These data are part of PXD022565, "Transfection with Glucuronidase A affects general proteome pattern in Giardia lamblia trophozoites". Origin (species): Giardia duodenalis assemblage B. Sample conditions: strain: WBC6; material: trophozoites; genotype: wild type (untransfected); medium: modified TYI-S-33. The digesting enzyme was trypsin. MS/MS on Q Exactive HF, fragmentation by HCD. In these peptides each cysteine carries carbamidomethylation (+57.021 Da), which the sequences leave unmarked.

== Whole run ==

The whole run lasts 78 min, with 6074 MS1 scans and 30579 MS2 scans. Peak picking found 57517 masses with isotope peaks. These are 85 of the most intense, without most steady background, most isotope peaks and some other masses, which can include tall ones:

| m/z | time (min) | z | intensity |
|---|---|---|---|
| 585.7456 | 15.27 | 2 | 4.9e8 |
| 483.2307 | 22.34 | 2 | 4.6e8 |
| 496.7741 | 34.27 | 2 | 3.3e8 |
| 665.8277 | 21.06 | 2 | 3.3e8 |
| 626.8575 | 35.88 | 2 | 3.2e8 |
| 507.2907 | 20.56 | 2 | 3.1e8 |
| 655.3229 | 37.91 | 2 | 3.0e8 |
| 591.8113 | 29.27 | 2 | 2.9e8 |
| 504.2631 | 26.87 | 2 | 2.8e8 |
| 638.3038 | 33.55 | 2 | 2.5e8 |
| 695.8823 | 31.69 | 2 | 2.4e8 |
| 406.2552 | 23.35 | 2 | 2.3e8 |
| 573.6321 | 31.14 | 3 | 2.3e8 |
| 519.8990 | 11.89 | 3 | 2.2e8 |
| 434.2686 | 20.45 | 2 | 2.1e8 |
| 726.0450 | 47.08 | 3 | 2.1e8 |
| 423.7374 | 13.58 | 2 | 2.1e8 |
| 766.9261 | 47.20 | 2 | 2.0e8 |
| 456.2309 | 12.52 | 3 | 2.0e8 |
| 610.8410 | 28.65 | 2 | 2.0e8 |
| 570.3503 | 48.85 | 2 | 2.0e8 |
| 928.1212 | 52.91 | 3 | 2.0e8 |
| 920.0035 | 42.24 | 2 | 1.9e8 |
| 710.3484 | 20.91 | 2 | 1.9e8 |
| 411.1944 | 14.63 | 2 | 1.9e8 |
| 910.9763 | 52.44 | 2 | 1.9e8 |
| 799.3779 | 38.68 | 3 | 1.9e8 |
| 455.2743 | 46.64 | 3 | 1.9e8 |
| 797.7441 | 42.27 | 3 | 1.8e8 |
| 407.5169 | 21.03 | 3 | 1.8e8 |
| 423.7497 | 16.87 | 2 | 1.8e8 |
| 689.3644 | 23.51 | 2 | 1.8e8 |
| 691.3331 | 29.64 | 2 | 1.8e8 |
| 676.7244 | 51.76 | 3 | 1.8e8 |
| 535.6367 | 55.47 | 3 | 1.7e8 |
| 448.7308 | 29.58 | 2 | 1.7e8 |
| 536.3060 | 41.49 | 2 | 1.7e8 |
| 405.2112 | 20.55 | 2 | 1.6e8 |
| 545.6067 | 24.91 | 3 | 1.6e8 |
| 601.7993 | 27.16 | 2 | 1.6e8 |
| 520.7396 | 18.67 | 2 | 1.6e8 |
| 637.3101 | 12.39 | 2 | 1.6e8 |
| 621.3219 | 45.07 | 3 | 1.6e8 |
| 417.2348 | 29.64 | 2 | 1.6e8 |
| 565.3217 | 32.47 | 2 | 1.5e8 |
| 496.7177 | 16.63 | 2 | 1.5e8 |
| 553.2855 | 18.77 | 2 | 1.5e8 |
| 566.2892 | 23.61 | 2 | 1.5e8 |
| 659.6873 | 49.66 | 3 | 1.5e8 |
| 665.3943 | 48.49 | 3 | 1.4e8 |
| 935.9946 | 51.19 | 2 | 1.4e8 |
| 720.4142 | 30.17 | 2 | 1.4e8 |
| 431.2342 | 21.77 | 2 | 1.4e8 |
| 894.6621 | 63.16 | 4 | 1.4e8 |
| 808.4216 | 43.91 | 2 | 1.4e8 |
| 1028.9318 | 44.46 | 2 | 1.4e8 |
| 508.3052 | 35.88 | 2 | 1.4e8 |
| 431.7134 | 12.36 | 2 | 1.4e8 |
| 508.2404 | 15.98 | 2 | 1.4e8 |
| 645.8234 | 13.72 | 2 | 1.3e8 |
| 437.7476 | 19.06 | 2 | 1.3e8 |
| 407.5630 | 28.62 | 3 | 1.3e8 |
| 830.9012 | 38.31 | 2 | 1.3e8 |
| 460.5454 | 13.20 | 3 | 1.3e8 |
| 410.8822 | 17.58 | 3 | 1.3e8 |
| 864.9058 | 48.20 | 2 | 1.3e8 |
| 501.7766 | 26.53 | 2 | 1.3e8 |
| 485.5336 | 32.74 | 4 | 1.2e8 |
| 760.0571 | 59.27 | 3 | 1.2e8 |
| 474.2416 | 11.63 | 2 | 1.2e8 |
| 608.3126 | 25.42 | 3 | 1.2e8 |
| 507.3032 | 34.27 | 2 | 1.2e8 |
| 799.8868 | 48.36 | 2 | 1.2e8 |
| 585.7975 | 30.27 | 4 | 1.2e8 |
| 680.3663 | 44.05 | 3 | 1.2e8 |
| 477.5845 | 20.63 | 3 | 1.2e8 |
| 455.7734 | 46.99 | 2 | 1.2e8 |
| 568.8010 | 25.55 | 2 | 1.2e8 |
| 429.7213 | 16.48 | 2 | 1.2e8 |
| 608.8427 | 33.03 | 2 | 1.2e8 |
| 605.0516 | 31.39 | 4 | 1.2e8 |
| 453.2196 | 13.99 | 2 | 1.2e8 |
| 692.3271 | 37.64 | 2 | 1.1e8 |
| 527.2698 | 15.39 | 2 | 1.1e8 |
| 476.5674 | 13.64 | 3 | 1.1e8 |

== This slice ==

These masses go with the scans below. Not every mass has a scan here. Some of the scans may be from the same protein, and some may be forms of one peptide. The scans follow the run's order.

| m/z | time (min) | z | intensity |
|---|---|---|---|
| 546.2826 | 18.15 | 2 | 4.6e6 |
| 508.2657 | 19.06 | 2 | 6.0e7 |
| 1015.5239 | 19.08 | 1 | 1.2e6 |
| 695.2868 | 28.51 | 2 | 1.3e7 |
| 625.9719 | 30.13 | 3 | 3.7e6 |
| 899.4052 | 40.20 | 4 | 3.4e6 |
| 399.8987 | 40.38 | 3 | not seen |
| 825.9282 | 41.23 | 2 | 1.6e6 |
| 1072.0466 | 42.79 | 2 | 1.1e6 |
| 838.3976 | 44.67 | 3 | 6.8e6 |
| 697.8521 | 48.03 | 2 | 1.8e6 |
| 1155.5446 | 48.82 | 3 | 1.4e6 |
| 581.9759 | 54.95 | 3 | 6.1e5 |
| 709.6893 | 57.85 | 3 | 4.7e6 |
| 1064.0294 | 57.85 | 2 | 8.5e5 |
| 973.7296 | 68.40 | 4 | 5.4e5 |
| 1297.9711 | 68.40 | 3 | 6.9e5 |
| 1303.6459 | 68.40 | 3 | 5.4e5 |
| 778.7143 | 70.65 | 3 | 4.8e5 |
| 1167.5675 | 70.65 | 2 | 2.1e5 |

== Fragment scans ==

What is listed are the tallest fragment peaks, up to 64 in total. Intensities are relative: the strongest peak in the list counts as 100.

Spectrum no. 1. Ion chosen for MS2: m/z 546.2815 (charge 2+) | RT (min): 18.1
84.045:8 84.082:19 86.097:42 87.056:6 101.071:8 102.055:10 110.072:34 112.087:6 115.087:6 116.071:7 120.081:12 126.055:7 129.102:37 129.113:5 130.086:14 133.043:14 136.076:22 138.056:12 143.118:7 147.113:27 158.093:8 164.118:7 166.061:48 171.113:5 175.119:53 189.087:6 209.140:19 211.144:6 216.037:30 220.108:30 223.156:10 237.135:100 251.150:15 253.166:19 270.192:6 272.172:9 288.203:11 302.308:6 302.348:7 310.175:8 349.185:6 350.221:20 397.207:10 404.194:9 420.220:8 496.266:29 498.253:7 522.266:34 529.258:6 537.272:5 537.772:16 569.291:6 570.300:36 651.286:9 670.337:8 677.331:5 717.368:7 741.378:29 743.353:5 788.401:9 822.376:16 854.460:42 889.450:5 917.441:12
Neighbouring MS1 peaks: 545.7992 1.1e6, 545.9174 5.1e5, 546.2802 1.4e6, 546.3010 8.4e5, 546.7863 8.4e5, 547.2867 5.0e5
Ions assigned: y1 +R 175.119 | y4 +FAE 522.266 | y7 +AND 822.376 | b2 +LR 270.192 | b5 +AND 570.300 | b6 +F 717.368 | b7 +A 788.401 | b8 +E 917.441 | y1-NH3 158.093 | b2-NH3 253.166 | a8 889.450 | p-H2O++ 537.272 | p-NH3++ 537.772 | imm E-H2O 84.045 | imm L/I 86.097 | imm N 87.056 | imm E 102.055 | imm R-NH3 112.087 | imm F 120.081 | imm R 129.113
Possible sequences:
#1 LRANDFAER, 99%
Probable second peptide in the scan: VHLATATSYK [z=2] - y1 147.113 | b2 237.135 | y2 310.175 | b3 350.221 | y3 397.207 | y4 498.253 | y5 569.291 | y6 670.337 | y7 741.378 | y8 854.460

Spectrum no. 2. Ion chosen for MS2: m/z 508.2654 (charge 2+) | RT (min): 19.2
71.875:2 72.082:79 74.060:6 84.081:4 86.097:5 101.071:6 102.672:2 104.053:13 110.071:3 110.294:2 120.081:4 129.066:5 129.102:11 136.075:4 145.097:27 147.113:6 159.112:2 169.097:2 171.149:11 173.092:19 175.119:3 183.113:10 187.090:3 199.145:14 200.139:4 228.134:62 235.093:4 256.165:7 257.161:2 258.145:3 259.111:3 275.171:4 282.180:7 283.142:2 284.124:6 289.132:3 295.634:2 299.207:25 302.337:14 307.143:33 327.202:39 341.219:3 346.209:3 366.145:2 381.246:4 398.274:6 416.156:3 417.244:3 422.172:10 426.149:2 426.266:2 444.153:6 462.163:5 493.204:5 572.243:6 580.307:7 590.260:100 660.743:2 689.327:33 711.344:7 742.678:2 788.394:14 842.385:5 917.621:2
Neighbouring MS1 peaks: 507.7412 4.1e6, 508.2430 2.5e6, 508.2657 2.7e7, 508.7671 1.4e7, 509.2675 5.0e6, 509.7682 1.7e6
Ions assigned: y1 +K 147.113 | y2 +C 307.143 | y3 +D 422.172 | y4 +A 493.204 | y5 +P 590.260 | y5++ 295.634 | y6 +V 689.327 | y7 +V 788.394 | b2 +AG 129.066 | b3 +V 228.134 | b4 +V 327.202 | b5 +V 426.266 | y1-H2O 129.102 | y2-H2O 289.132 | y5-H2O 572.243 | a2 101.071 | a3 200.139 | a4 299.207 | a5 398.274 | internal PA 169.097 | internal VV-CO 171.149 | internal VV 199.145 | internal GVV 256.165 | internal PAD 284.124 | internal PADC 444.153 | imm V 72.082 | imm K-NH3 84.081
Possible sequences:
#1 AGVVVPADCK, 99%
Probable second peptide in the scan: TAMMYAAQK [z=2] - b2 173.092 | y2 275.171 | y3 346.209 | y4 417.244 | y5 580.307 | y6 711.344 | y7 842.385

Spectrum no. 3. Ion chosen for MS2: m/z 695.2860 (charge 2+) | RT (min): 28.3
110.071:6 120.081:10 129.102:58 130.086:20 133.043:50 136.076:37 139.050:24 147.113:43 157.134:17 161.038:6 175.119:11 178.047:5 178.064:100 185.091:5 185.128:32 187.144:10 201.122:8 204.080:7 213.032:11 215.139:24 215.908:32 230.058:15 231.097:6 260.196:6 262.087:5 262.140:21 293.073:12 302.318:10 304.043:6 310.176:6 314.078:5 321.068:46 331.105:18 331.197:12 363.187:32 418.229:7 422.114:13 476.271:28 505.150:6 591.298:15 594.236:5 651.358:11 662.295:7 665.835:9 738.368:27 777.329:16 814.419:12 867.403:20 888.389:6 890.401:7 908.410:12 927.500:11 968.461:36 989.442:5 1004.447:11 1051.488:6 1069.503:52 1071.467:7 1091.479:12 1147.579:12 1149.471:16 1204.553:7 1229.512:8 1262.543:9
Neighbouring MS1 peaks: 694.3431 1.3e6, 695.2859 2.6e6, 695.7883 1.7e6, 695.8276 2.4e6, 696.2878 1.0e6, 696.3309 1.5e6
Ions assigned: y1 +K 147.113 | y2 +D 262.140 | y3 +T 363.187 | y4 +L 476.271 | y5 +D 591.298 | y6 +F 738.368 | y7 +E 867.403 | y8 +T 968.461 | y9 +T 1069.503 | b2 +CC 321.068 | b3 +T 422.114 | y1-H2O 129.102 | y1-NH3 130.086 | y9-H2O 1051.488 | b4-H2O 505.150 | a1 133.043 | a2 293.073 | internal LT-CO 187.144 | internal LT 215.139 | internal TE 231.097 | internal CT 262.087 | imm F 120.081
Possible sequences:
#1 CCTTEFDLTDK, 99%

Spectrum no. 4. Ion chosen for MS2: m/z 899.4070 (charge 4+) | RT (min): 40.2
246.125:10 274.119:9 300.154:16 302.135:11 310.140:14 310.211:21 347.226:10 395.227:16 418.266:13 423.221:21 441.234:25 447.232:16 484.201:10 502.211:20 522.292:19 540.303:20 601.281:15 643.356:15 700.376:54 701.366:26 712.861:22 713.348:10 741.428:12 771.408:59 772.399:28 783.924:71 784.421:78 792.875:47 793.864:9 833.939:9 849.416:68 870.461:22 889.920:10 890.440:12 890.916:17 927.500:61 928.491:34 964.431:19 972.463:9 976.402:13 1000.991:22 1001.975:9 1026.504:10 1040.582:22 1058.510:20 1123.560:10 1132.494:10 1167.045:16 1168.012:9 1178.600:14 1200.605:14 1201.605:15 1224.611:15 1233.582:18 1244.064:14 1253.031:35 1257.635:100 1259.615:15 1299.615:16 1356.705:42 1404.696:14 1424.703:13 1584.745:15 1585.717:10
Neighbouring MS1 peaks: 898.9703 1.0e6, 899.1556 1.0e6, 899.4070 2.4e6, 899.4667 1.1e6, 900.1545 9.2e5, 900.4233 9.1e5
Ions assigned: y3 +TVK 347.226 | y4 +A 418.266 | y7 +HSV 741.428 | y12 1224.611 | y14 +AE 1424.703 | y14++ 712.861 | y15 +C 1584.745 | y15++ 792.875 | y16++ +L 849.416 | y19++ +GFV 1000.991 | y20++ +D 1058.510 | y22++ +GC 1167.045 | b3 +AEV 300.154 | b5 +SD 502.211 | b6 +V 601.281 | b9 +TNC 976.402 | y17-NH3++ 890.440 | y24-H2O++ 1244.064 | b5-H2O 484.201 | internal VSD 302.135
Possible sequences:
#1 AEVSDVTNCLGDGCDGFVLCAETSTGHHSVATVK with an M+1 precursor, 90%

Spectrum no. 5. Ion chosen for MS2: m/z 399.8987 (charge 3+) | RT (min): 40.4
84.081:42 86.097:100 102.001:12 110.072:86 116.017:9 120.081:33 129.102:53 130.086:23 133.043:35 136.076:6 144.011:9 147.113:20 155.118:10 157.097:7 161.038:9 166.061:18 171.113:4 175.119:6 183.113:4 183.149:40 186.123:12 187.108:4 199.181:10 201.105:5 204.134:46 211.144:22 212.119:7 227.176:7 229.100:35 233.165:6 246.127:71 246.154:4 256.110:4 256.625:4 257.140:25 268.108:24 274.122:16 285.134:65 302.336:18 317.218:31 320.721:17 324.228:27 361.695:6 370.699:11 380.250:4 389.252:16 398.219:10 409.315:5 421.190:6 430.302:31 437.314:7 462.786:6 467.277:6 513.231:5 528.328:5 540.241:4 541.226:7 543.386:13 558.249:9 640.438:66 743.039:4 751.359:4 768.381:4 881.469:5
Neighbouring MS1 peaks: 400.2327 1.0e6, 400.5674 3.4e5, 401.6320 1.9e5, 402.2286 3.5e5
Ions assigned: y1 +K 147.113 | y2 +G 204.134 | y3 +L 317.218 | y4 +L 430.302 | y5 +I 543.386 | y6 +P 640.438 | y6++ 320.721 | y7++ +H 389.252 | y8++ +F 462.786 | b2 +CL 274.122 | b3 +F 421.190 | b4 +H 558.249 | b6 +PI 768.381 | b7 +L 881.469 | y1-H2O 129.102 | y1-NH3 130.086 | y2-H2O 186.123 | y2-NH3 187.108 | b2-H2O 256.110 | b4-H2O 540.241 | a1 133.043 | a2 246.127 | internal LG 171.113 | internal PI-CO 183.149 | internal IL-CO 199.181 | internal PI 211.144 | internal IL 227.176 | internal FH-CO 257.140 | internal FH 285.134 | internal PIL 324.228 | internal LFH 398.219 | internal PILL 437.314 | imm K-NH3 84.081 | imm L/I 86.097 | imm H 110.072 | imm F 120.081
Possible sequences:
#1 CLFHPILLGK, 99%

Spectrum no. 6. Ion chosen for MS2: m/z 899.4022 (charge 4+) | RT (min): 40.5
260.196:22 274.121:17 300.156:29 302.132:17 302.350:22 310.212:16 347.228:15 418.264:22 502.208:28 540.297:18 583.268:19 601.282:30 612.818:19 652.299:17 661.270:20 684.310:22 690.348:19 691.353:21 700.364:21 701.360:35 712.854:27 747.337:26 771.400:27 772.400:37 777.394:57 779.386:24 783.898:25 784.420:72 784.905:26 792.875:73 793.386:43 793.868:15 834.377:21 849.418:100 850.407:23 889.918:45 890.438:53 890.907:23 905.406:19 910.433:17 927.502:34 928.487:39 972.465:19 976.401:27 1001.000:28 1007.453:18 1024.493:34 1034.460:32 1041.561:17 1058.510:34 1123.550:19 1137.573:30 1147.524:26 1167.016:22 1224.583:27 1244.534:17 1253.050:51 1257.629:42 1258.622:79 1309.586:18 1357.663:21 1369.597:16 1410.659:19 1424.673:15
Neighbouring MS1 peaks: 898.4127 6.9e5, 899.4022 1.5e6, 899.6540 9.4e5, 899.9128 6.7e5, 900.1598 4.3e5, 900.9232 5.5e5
Ions assigned: y3 +TVK 347.228 | y4 +A 418.264 | y12++ 612.818 | y14++ +AE 712.854 | y15++ +C 792.875 | y16++ +L 849.418 | y19++ +GFV 1001.000 | y20++ +D 1058.510 | y22++ +GC 1167.016 | y24++ +GD 1253.050 | y25++ +L 1309.586 | b3 +AEV 300.156 | b5 +SD 502.208 | b6 +V 601.282 | b9 +TNC 976.401 | y17-NH3++ 890.438 | b6-H2O 583.268 | b7-H2O 684.310 | b12-NH3 1244.534 | internal VSD 302.132
Possible sequences:
#1 AEVSDVTNCLGDGCDGFVLCAETSTGHHSVATVK with an M+1 precursor, 90%

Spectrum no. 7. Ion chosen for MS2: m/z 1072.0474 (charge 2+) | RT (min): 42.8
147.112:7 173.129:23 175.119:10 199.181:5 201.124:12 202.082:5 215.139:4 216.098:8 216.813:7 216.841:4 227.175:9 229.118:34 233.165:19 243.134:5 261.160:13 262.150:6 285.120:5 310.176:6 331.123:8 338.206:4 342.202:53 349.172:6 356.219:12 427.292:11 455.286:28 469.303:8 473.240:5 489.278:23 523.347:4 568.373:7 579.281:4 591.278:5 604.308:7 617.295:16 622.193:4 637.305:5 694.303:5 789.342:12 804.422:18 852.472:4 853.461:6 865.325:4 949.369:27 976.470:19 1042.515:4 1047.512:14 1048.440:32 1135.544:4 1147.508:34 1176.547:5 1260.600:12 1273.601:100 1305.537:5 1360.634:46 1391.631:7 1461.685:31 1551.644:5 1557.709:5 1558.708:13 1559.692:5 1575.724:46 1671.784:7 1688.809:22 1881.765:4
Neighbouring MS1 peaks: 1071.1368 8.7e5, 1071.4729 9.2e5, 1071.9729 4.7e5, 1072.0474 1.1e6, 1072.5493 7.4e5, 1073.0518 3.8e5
Ions assigned: y1 +R 175.119 | y2 +S 262.150 | y4 +NL 489.278 | y5 +D 604.308 | y7 +TV 804.422 | y9 +GD 976.470 | y10 +A 1047.512 | y11 +E 1176.547 | y12 +P 1273.601 | y12++ 637.305 | y13 +S 1360.634 | y14 +T 1461.685 | y15 +N 1575.724 | y16 +L 1688.809 | b2 +VE 229.118 | b3 +L 342.202 | b4 +L 455.286 | b5 +L 568.373 | y15-H2O 1557.709 | y15-NH3 1558.708 | y16-NH3 1671.784 | b8-NH3 853.461 | a2 201.124 | a4 427.292 | internal LL-CO 199.181 | internal EL-CO 215.139 | internal NT 216.098 | internal LL 227.175 | internal EL 243.134 | internal ELL-H2O 338.206 | internal ELL 356.219 | internal ELLL 469.303
Possible sequences:
#1 VELLLNTSPEAGDTVDNLSR, 99%
Probable second peptide in the scan: FITNDCMIVVCGDGSYYK [z=2] - y1 147.112 | b2 261.160 | y2 310.176 | y3 473.240 | b5 591.278 | y5 617.295 | y7 789.342 | y8 949.369 | y9 1048.440 | y10 1147.508 | y11 1260.600 | y12 1391.631

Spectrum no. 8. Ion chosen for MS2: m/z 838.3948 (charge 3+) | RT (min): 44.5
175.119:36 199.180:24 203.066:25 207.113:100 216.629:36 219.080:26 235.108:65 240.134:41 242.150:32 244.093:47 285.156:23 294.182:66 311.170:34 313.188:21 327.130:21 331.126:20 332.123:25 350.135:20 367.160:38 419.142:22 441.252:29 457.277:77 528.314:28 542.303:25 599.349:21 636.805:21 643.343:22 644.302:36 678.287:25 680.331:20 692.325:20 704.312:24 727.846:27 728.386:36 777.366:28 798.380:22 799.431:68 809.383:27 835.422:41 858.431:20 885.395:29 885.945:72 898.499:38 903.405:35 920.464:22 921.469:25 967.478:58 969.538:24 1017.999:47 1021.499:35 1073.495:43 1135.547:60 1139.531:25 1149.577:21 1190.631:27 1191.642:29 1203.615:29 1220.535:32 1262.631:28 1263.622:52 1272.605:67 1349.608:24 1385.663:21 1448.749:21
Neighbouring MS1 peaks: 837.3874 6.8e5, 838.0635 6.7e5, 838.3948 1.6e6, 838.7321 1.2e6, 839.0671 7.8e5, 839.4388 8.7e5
Ions assigned: y2 +FK 294.182 | y3 +F 441.252 | y4 +T 542.303 | y5 +T 643.343 | y7 +NT 858.431 | y8 +Y 1021.499 | y9 +N 1135.547 | y10 +H 1272.605 | y10++ 636.805 | y14++ 835.422 | y15++ +T 885.945 | y16++ +Y 967.478 | y17++ +T 1017.999 | y19++ +DQ 1139.531 | b2 +FS 235.108 | b3 +D 350.135 | b3-H2O 332.123 | b12-H2O++ 680.331 | a2 207.113 | internal SD 203.066 | internal DQ 244.093 | internal GLN 285.156 | internal SDQ 331.126
Possible sequences:
#1 FSDQTYTGLNLHNYNTTTFFK with an M+1 precursor, 90%
#2 FSDQ(+0.98)TYTGLNLHNYNTTTFFK, 5%

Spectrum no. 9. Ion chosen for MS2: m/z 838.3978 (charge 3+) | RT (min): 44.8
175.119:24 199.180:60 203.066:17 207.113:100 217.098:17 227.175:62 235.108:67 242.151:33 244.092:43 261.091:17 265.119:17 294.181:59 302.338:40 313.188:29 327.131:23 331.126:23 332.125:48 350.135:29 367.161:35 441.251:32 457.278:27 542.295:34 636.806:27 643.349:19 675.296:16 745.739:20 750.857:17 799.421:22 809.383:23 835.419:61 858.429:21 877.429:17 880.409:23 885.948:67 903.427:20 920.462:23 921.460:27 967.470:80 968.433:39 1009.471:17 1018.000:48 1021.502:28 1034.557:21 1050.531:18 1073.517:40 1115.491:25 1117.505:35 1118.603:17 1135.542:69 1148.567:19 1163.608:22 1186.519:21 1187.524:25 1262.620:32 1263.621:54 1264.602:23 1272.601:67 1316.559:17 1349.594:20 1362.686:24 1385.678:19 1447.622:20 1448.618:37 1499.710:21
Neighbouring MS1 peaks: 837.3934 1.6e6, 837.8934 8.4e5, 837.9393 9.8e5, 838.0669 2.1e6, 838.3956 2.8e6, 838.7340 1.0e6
Ions assigned: y2 +FK 294.181 | y3 +F 441.251 | y4 +T 542.295 | y5 +T 643.349 | y7 +NT 858.429 | y8 +Y 1021.502 | y9 +N 1135.542 | y10 +H 1272.601 | y10++ 636.806 | y11 +L 1385.678 | y12 +N 1499.710 | y14++ +GL 835.419 | y15++ +T 885.948 | y16++ +Y 967.470 | y17++ +T 1018.000 | b2 +FS 235.108 | b3 +D 350.135 | y15-NH3++ 877.429 | y17-NH3++ 1009.471 | y18-NH3++ 1073.517 | b2-H2O 217.098 | b3-H2O 332.125 | a2 207.113 | internal SD 203.066 | internal DQ 244.092 | internal TY 265.119 | internal SDQ 331.126
Possible sequences:
#1 FSDQTYTGLNLHNYNTTTFFK with an M+1 precursor, 99%

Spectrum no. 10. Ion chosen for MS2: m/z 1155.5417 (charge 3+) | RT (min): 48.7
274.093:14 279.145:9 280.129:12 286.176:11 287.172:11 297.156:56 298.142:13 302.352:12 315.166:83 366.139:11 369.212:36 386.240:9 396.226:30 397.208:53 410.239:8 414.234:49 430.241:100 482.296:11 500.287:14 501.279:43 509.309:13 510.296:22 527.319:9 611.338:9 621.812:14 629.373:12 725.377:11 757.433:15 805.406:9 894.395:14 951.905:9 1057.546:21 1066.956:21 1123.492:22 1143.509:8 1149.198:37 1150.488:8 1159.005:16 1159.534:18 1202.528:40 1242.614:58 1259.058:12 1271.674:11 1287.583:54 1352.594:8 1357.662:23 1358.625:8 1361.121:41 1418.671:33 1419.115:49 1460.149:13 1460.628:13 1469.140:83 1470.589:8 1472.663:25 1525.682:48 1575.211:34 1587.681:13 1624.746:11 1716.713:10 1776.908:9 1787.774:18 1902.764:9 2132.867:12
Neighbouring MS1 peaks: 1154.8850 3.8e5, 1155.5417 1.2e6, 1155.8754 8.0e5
Ions assigned: y4 430.241 | y5 +A 501.279 | y6 +K 629.373 | y7 +Q 757.433 | y11 1057.546 | y13 +GQ 1242.614 | y13++ 621.812 | y14 +D 1357.662 | y15 +D 1472.663 | y16 +D 1587.681 | y17 +E 1716.713 | y18 +A 1787.774 | y18++ 894.395 | y19++ +D 951.905 | y21 +TE 2132.867 | y21++ 1066.956 | y22++ +L 1123.492 | y23++ +A 1159.005 | y24++ +S 1202.528 | y25++ +L 1259.058 | y26++ +G 1287.583 | y27++ +F 1361.121 | y29++ +TD 1469.140 | y30++ +I 1525.682 | y31++ +V 1575.211 | y32++ +V 1624.746 | b3 +QSV 315.166 | b4 +V 414.234 | b5 +I 527.319 | y23-NH3++ 1150.488 | y27-NH3++ 1352.594 | y29-H2O++ 1460.149 | y29-NH3++ 1460.628 | b3-H2O 297.156 | b3-NH3 298.142 | b4-H2O 396.226 | b4-NH3 397.208 | b5-H2O 509.309 | b5-NH3 510.296 | b6-NH3 611.338 | b7-H2O 725.377 | a3 287.172 | a4 386.240 | p-H2O+++ 1149.198 | internal SVV 286.176
Possible sequences:
#1 QSVVITDFGLSALTEDAEDDDGQGGGEQKAPGTR with an M+1 precursor, 99%

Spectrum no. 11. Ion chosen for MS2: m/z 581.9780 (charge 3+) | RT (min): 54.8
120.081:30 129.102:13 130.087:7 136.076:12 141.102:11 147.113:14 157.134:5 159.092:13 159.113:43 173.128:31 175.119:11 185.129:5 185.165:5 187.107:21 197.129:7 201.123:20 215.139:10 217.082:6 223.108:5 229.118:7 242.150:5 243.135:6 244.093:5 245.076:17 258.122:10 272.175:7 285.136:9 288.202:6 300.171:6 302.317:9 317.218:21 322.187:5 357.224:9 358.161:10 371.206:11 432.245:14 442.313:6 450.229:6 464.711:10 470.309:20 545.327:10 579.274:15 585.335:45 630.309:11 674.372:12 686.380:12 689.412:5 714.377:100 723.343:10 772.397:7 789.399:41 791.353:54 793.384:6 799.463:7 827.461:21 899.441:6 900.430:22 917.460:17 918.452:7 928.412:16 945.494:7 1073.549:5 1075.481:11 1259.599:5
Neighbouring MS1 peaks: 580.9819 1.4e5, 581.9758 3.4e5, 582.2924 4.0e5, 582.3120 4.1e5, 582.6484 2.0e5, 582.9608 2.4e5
Ions assigned: y1 +K 147.113 | y3 +GL 317.218 | y3++ 159.113 | y4 +D 432.245 | y5 +I 545.327 | y6 +E 674.372 | y7 +D 789.399 | y8 +Q 917.460 | b3 +RSL 357.224 | b4 +I 470.309 | b5 +D 585.335 | b6 +E 714.377 | b7 +L 827.461 | y1-H2O 129.102 | y1-NH3 130.087 | y8-H2O 899.441 | y8-NH3 900.430 | y8-H2O++ 450.229 | a4 442.313 | a6 686.380 | a7 799.463 | internal SL-CO 173.128 | internal SL 201.123 | internal EL-CO 215.139 | internal DE-CO 217.082 | internal ID 229.118 | internal LQ 242.150 | internal EL 243.135 | internal QD 244.093 | internal DE 245.076 | internal IDE 358.161
Possible sequences:
#1 RSLIDELQDEIDGLK, 99%

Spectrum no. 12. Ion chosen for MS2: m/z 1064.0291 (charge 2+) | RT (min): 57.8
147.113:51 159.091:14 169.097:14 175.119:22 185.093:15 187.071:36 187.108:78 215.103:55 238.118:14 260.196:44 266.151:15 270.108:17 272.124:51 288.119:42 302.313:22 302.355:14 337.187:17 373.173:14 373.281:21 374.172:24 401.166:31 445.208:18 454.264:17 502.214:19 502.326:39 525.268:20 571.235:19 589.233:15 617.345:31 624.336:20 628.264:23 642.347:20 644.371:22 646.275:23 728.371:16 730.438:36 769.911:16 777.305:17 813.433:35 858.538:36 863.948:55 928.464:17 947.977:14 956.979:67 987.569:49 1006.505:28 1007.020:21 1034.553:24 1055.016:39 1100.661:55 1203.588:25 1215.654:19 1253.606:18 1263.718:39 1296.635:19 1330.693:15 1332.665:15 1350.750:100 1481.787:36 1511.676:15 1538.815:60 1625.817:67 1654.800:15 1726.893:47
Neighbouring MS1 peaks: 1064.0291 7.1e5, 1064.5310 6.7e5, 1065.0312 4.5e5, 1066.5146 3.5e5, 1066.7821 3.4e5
Ions assigned: y1 +K 147.113 | y2 +L 260.196 | y3 +L 373.281 | y4 +E 502.326 | y5 +D 617.345 | y6 +L 730.438 | y7 +K 858.538 | y8 +E 987.569 | y9 +I 1100.661 | y10 +Y 1263.718 | y11 +S 1350.750 | y12 +M 1481.787 | y13 +G 1538.815 | y13++ 769.911 | y14 +S 1625.817 | y14++ 813.433 | y15 +T 1726.893 | y15++ 863.948 | y16++ +E 928.464 | y17++ +G 956.979 | y18++ +V 1006.505 | b2 +DV 215.103 | b3 +G 272.124 | b4 +E 401.166 | b5 +T 502.214 | b7 +SG 646.275 | b8 +M 777.305 | y17-H2O++ 947.977 | b6-H2O 571.235 | b7-H2O 628.264 | a2 187.108 | a4 373.173 | p-H2O++ 1055.016 | internal GE 187.071 | internal GET-H2O 270.108 | internal GET 288.119
Possible sequences:
#1 DVGETSGMSYIEKLDELLK, 99%

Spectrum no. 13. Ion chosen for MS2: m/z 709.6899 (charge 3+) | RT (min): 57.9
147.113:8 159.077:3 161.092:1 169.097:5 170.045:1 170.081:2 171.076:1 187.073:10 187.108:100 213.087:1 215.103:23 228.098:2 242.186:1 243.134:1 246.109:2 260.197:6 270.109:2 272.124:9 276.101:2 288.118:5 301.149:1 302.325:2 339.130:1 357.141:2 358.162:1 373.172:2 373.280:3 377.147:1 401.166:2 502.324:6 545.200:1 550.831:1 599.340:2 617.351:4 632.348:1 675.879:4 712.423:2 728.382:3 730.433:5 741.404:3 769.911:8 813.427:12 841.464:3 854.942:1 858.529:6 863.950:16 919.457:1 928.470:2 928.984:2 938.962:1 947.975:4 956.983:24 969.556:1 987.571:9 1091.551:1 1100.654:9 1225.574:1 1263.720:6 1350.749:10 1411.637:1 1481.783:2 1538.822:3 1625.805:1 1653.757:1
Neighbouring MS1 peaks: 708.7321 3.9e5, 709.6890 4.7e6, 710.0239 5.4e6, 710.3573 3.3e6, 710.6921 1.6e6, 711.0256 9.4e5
Same neutral mass as scan 12, in a different charge state and at about the same time. Recurring here: that scan's y11, y12, y13, y13++, y14++, y15++, y16++ and y17++.
Ions assigned: y1 +K 147.113 | y2 +L 260.197 | y3 +L 373.280 | y4 +E 502.324 | y5 +D 617.351 | y6 +L 730.433 | y7 +K 858.529 | y8 +E 987.571 | y9 +I 1100.654 | y9++ 550.831 | y10 +Y 1263.720 | y11 +S 1350.749 | y11++ 675.879 | y12 +M 1481.783 | y12++ 741.404 | y13 +G 1538.822 | y13++ 769.911 | y14++ +S 813.427 | y15++ +T 863.950 | y16++ +E 928.470 | y17++ +G 956.983 | b2 +DV 215.103 | b3 +G 272.124 | b4 +E 401.166 | y2-H2O 242.186 | y5-H2O 599.340 | y6-H2O 712.423 | y8-H2O 969.556 | y15-H2O++ 854.942 | y16-H2O++ 919.457 | y17-H2O++ 947.975 | a2 187.108 | a4 373.172 | internal GE-CO 159.077 | internal GE 187.073 | internal TSG-H2O 228.098 | internal IE 243.134 | internal TSG 246.109 | internal GET-H2O 270.109 | internal SGM 276.101 | internal GET 288.118 | internal LDE 358.162 | internal TSGM 377.147
Possible sequences:
#1 DVGETSGMSYIEKLDELLK, 99%

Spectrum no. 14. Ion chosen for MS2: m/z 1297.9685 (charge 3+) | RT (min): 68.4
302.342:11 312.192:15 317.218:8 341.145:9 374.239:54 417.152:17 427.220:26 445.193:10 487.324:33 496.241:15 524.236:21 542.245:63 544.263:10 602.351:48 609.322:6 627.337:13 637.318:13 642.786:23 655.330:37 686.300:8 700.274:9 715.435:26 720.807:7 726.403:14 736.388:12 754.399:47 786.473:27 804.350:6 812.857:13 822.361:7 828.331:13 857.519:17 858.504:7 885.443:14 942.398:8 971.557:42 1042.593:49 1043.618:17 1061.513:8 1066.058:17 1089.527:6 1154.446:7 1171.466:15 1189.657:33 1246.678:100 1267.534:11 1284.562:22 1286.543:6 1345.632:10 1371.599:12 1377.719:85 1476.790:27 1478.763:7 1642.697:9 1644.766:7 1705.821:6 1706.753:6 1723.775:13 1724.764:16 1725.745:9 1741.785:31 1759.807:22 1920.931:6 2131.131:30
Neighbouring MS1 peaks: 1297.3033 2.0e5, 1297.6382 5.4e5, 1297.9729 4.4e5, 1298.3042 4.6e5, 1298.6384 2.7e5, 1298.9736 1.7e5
Ions assigned: y3 +GLK 317.218 | y4 +G 374.239 | y5 +I 487.324 | y6 +D 602.351 | y7 +I 715.435 | y8 +A 786.473 | y9 +A 857.519 | y10 +N 971.557 | y11 +A 1042.593 | y12 +F 1189.657 | y13 +G 1246.678 | y14 +M 1377.719 | y15 +V 1476.790 | y21 2131.131 | y21++ 1066.058 | b4 417.152 | b7 +GPE 700.274 | b8 +Q 828.331 | b12 1284.562 | b13 +S 1371.599 | b17 1759.807 | b11-NH3 1154.446 | b12-NH3 1267.534 | b16-H2O 1642.697 | b17-H2O 1741.785 | internal PLT 312.192 | internal PLTD 427.220 | internal LTDD 445.193 | internal PLTDD 542.245 | internal PLTDDL 655.330
Possible sequences:
#1 CAGQGPEQNTQLSSTTVPLTDDLVMGFANAAIDIGGLK with an M+2 precursor, 99%

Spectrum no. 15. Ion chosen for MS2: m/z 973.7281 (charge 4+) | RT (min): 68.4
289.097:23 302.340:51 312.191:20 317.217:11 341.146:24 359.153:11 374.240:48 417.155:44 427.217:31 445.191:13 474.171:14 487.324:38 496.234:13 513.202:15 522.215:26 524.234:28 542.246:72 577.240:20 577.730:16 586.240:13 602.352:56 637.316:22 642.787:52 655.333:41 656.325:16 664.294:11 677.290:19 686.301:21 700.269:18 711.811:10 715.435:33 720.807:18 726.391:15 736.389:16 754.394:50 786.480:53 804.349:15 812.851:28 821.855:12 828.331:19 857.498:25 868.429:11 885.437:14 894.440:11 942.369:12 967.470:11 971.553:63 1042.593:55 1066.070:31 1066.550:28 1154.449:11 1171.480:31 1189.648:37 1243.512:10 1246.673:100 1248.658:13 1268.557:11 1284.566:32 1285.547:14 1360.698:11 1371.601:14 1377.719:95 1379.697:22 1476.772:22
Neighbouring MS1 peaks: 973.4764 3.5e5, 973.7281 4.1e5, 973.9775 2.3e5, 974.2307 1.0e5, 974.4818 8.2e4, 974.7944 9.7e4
Ions assigned: y3 +GLK 317.217 | y4 +G 374.240 | y5 +I 487.324 | y6 +D 602.352 | y7 +I 715.435 | y8 +A 786.480 | y9 +A 857.498 | y10 +N 971.553 | y11 +A 1042.593 | y12 +F 1189.648 | y13 +G 1246.673 | y14 +M 1377.719 | y15 +V 1476.772 | y21++ 1066.070 | b3 +CAG 289.097 | b4 +Q 417.155 | b5 +G 474.171 | b7 +PE 700.269 | b8 +Q 828.331 | b9 +N 942.369 | b11 +TQ 1171.480 | b12 +L 1284.566 | b13 +S 1371.601 | y14-NH3 1360.698 | b11-NH3 1154.449 | internal PLT 312.191 | internal PLTD 427.217 | internal LTDD 445.191 | internal PLTDD 542.246 | internal PLTDDL 655.333
Possible sequences:
#1 CAGQGPEQNTQLSSTTVPLTDDLVMGFANAAIDIGGLK with an M+2 precursor, 99%

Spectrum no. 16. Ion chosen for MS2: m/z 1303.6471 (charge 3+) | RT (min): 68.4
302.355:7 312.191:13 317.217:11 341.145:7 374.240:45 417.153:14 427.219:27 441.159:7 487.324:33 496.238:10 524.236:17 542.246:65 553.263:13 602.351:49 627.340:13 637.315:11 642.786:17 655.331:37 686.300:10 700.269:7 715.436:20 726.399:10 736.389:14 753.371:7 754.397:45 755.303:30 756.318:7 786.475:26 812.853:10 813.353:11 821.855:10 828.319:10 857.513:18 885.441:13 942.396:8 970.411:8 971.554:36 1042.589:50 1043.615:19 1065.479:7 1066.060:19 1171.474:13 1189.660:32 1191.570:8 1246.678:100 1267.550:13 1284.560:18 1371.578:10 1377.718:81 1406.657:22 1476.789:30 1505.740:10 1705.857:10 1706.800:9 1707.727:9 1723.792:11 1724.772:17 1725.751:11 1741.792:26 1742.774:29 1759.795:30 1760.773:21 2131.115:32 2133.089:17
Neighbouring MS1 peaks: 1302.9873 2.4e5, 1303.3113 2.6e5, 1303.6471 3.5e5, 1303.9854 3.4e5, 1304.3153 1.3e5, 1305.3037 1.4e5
Ions assigned: y3 +GLK 317.217 | y4 +G 374.240 | y5 +I 487.324 | y6 +D 602.351 | y7 +I 715.436 | y8 +A 786.475 | y9 +A 857.513 | y10 +N 971.554 | y11 +A 1042.589 | y12 +F 1189.660 | y13 +G 1246.678 | y14 +M 1377.718 | y15 +V 1476.789 | b4 417.153 | b7 +GPE 700.269 | b8 +Q 828.319 | b11 +NTQ 1171.474 | b12 +L 1284.560 | b13 +S 1371.578 | b17 1759.795 | b12-NH3 1267.550 | b17-H2O 1741.792 | b17-NH3 1742.774
Possible sequences:
#1 CAGQGPEQNTQLSSTTVP(+15.99)LTDDLVMGFANAAIDIGGLK with an M+3 precursor, 70%
#2 CAGQGPEQNTQLSSTTVPLTDDLVM(+15.99)GFANAAIDIGGLK with an M+3 precursor, 15%

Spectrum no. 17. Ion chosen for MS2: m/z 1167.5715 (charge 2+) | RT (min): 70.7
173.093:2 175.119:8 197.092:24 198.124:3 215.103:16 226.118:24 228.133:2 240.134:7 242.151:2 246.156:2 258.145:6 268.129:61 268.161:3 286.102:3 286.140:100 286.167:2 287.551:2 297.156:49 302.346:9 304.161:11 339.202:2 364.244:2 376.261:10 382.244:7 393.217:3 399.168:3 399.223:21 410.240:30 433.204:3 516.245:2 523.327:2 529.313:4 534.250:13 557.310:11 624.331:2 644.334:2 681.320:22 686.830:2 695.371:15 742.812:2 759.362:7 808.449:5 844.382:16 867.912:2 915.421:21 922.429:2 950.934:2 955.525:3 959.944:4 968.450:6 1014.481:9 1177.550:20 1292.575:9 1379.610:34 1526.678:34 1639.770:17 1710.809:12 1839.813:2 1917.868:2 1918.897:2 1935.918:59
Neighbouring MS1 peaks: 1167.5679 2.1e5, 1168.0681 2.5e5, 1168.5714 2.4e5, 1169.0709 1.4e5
Ions assigned: y1 +R 175.119 | y2 +E 304.161 | y3 +E 433.204 | y4 +T 534.250 | y5 +F 681.320 | y6 +Y 844.382 | y7 +A 915.421 | y8 +V 1014.481 | y9 +Y 1177.550 | y10 +D 1292.575 | y11 +S 1379.610 | y12 +F 1526.678 | y13 +L 1639.770 | y14 +A 1710.809 | y16 +PQ 1935.918 | y16++ 968.450 | b2 +(+42.01)-AT 215.103 | b3 +A 286.140 | b4 +L 399.223 | b6 +PQ 624.331 | b7 +A 695.371 | b8 +L 808.449 | b9 +F 955.525 | y4-H2O 516.245 | y16-NH3 1918.897 | y16-NH3++ 959.944 | b2-H2O 197.092 | b3-H2O 268.129 | a3 258.145 | internal TA 173.093 | internal PQ-CO 198.124 | internal PQ 226.118 | internal PQA 297.156 | internal LPQ 339.202 | internal ALPQ 410.240 | internal PQALF 557.310
Possible sequences:
#1 (+42.01)-ATALPQALFSDYVAYFTEER, 99%

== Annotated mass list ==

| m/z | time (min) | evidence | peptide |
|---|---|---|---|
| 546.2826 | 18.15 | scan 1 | LRANDFAER |
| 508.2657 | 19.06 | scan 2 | AGVVVPADCK |
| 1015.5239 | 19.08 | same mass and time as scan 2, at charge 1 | AGVVVPADCK |
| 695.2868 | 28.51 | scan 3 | CCTTEFDLTDK |
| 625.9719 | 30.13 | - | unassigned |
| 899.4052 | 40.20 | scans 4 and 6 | AEVSDVTNCLGDGCDGFVLCAETSTGHHSVATVK with an M+1 precursor |
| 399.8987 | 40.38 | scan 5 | CLFHPILLGK |
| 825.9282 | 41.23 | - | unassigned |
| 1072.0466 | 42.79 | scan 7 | VELLLNTSPEAGDTVDNLSR |
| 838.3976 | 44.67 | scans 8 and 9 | FSDQTYTGLNLHNYNTTTFFK with an M+1 precursor |
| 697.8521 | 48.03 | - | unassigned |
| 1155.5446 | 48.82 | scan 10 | QSVVITDFGLSALTEDAEDDDGQGGGEQKAPGTR with an M+1 precursor |
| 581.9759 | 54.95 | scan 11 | RSLIDELQDEIDGLK |
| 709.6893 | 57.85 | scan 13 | DVGETSGMSYIEKLDELLK |
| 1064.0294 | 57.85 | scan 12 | DVGETSGMSYIEKLDELLK |
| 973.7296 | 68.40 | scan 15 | CAGQGPEQNTQLSSTTVPLTDDLVMGFANAAIDIGGLK with an M+2 precursor |
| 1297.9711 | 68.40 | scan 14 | CAGQGPEQNTQLSSTTVPLTDDLVMGFANAAIDIGGLK with an M+2 precursor |
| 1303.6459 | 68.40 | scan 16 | CAGQGPEQNTQLSSTTVP(+15.99)LTDDLVMGFANAAIDIGGLK with an M+3 precursor (site uncertain) |
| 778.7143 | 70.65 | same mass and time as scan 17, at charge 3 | (+42.01)-ATALPQALFSDYVAYFTEER |
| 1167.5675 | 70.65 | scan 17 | (+42.01)-ATALPQALFSDYVAYFTEER |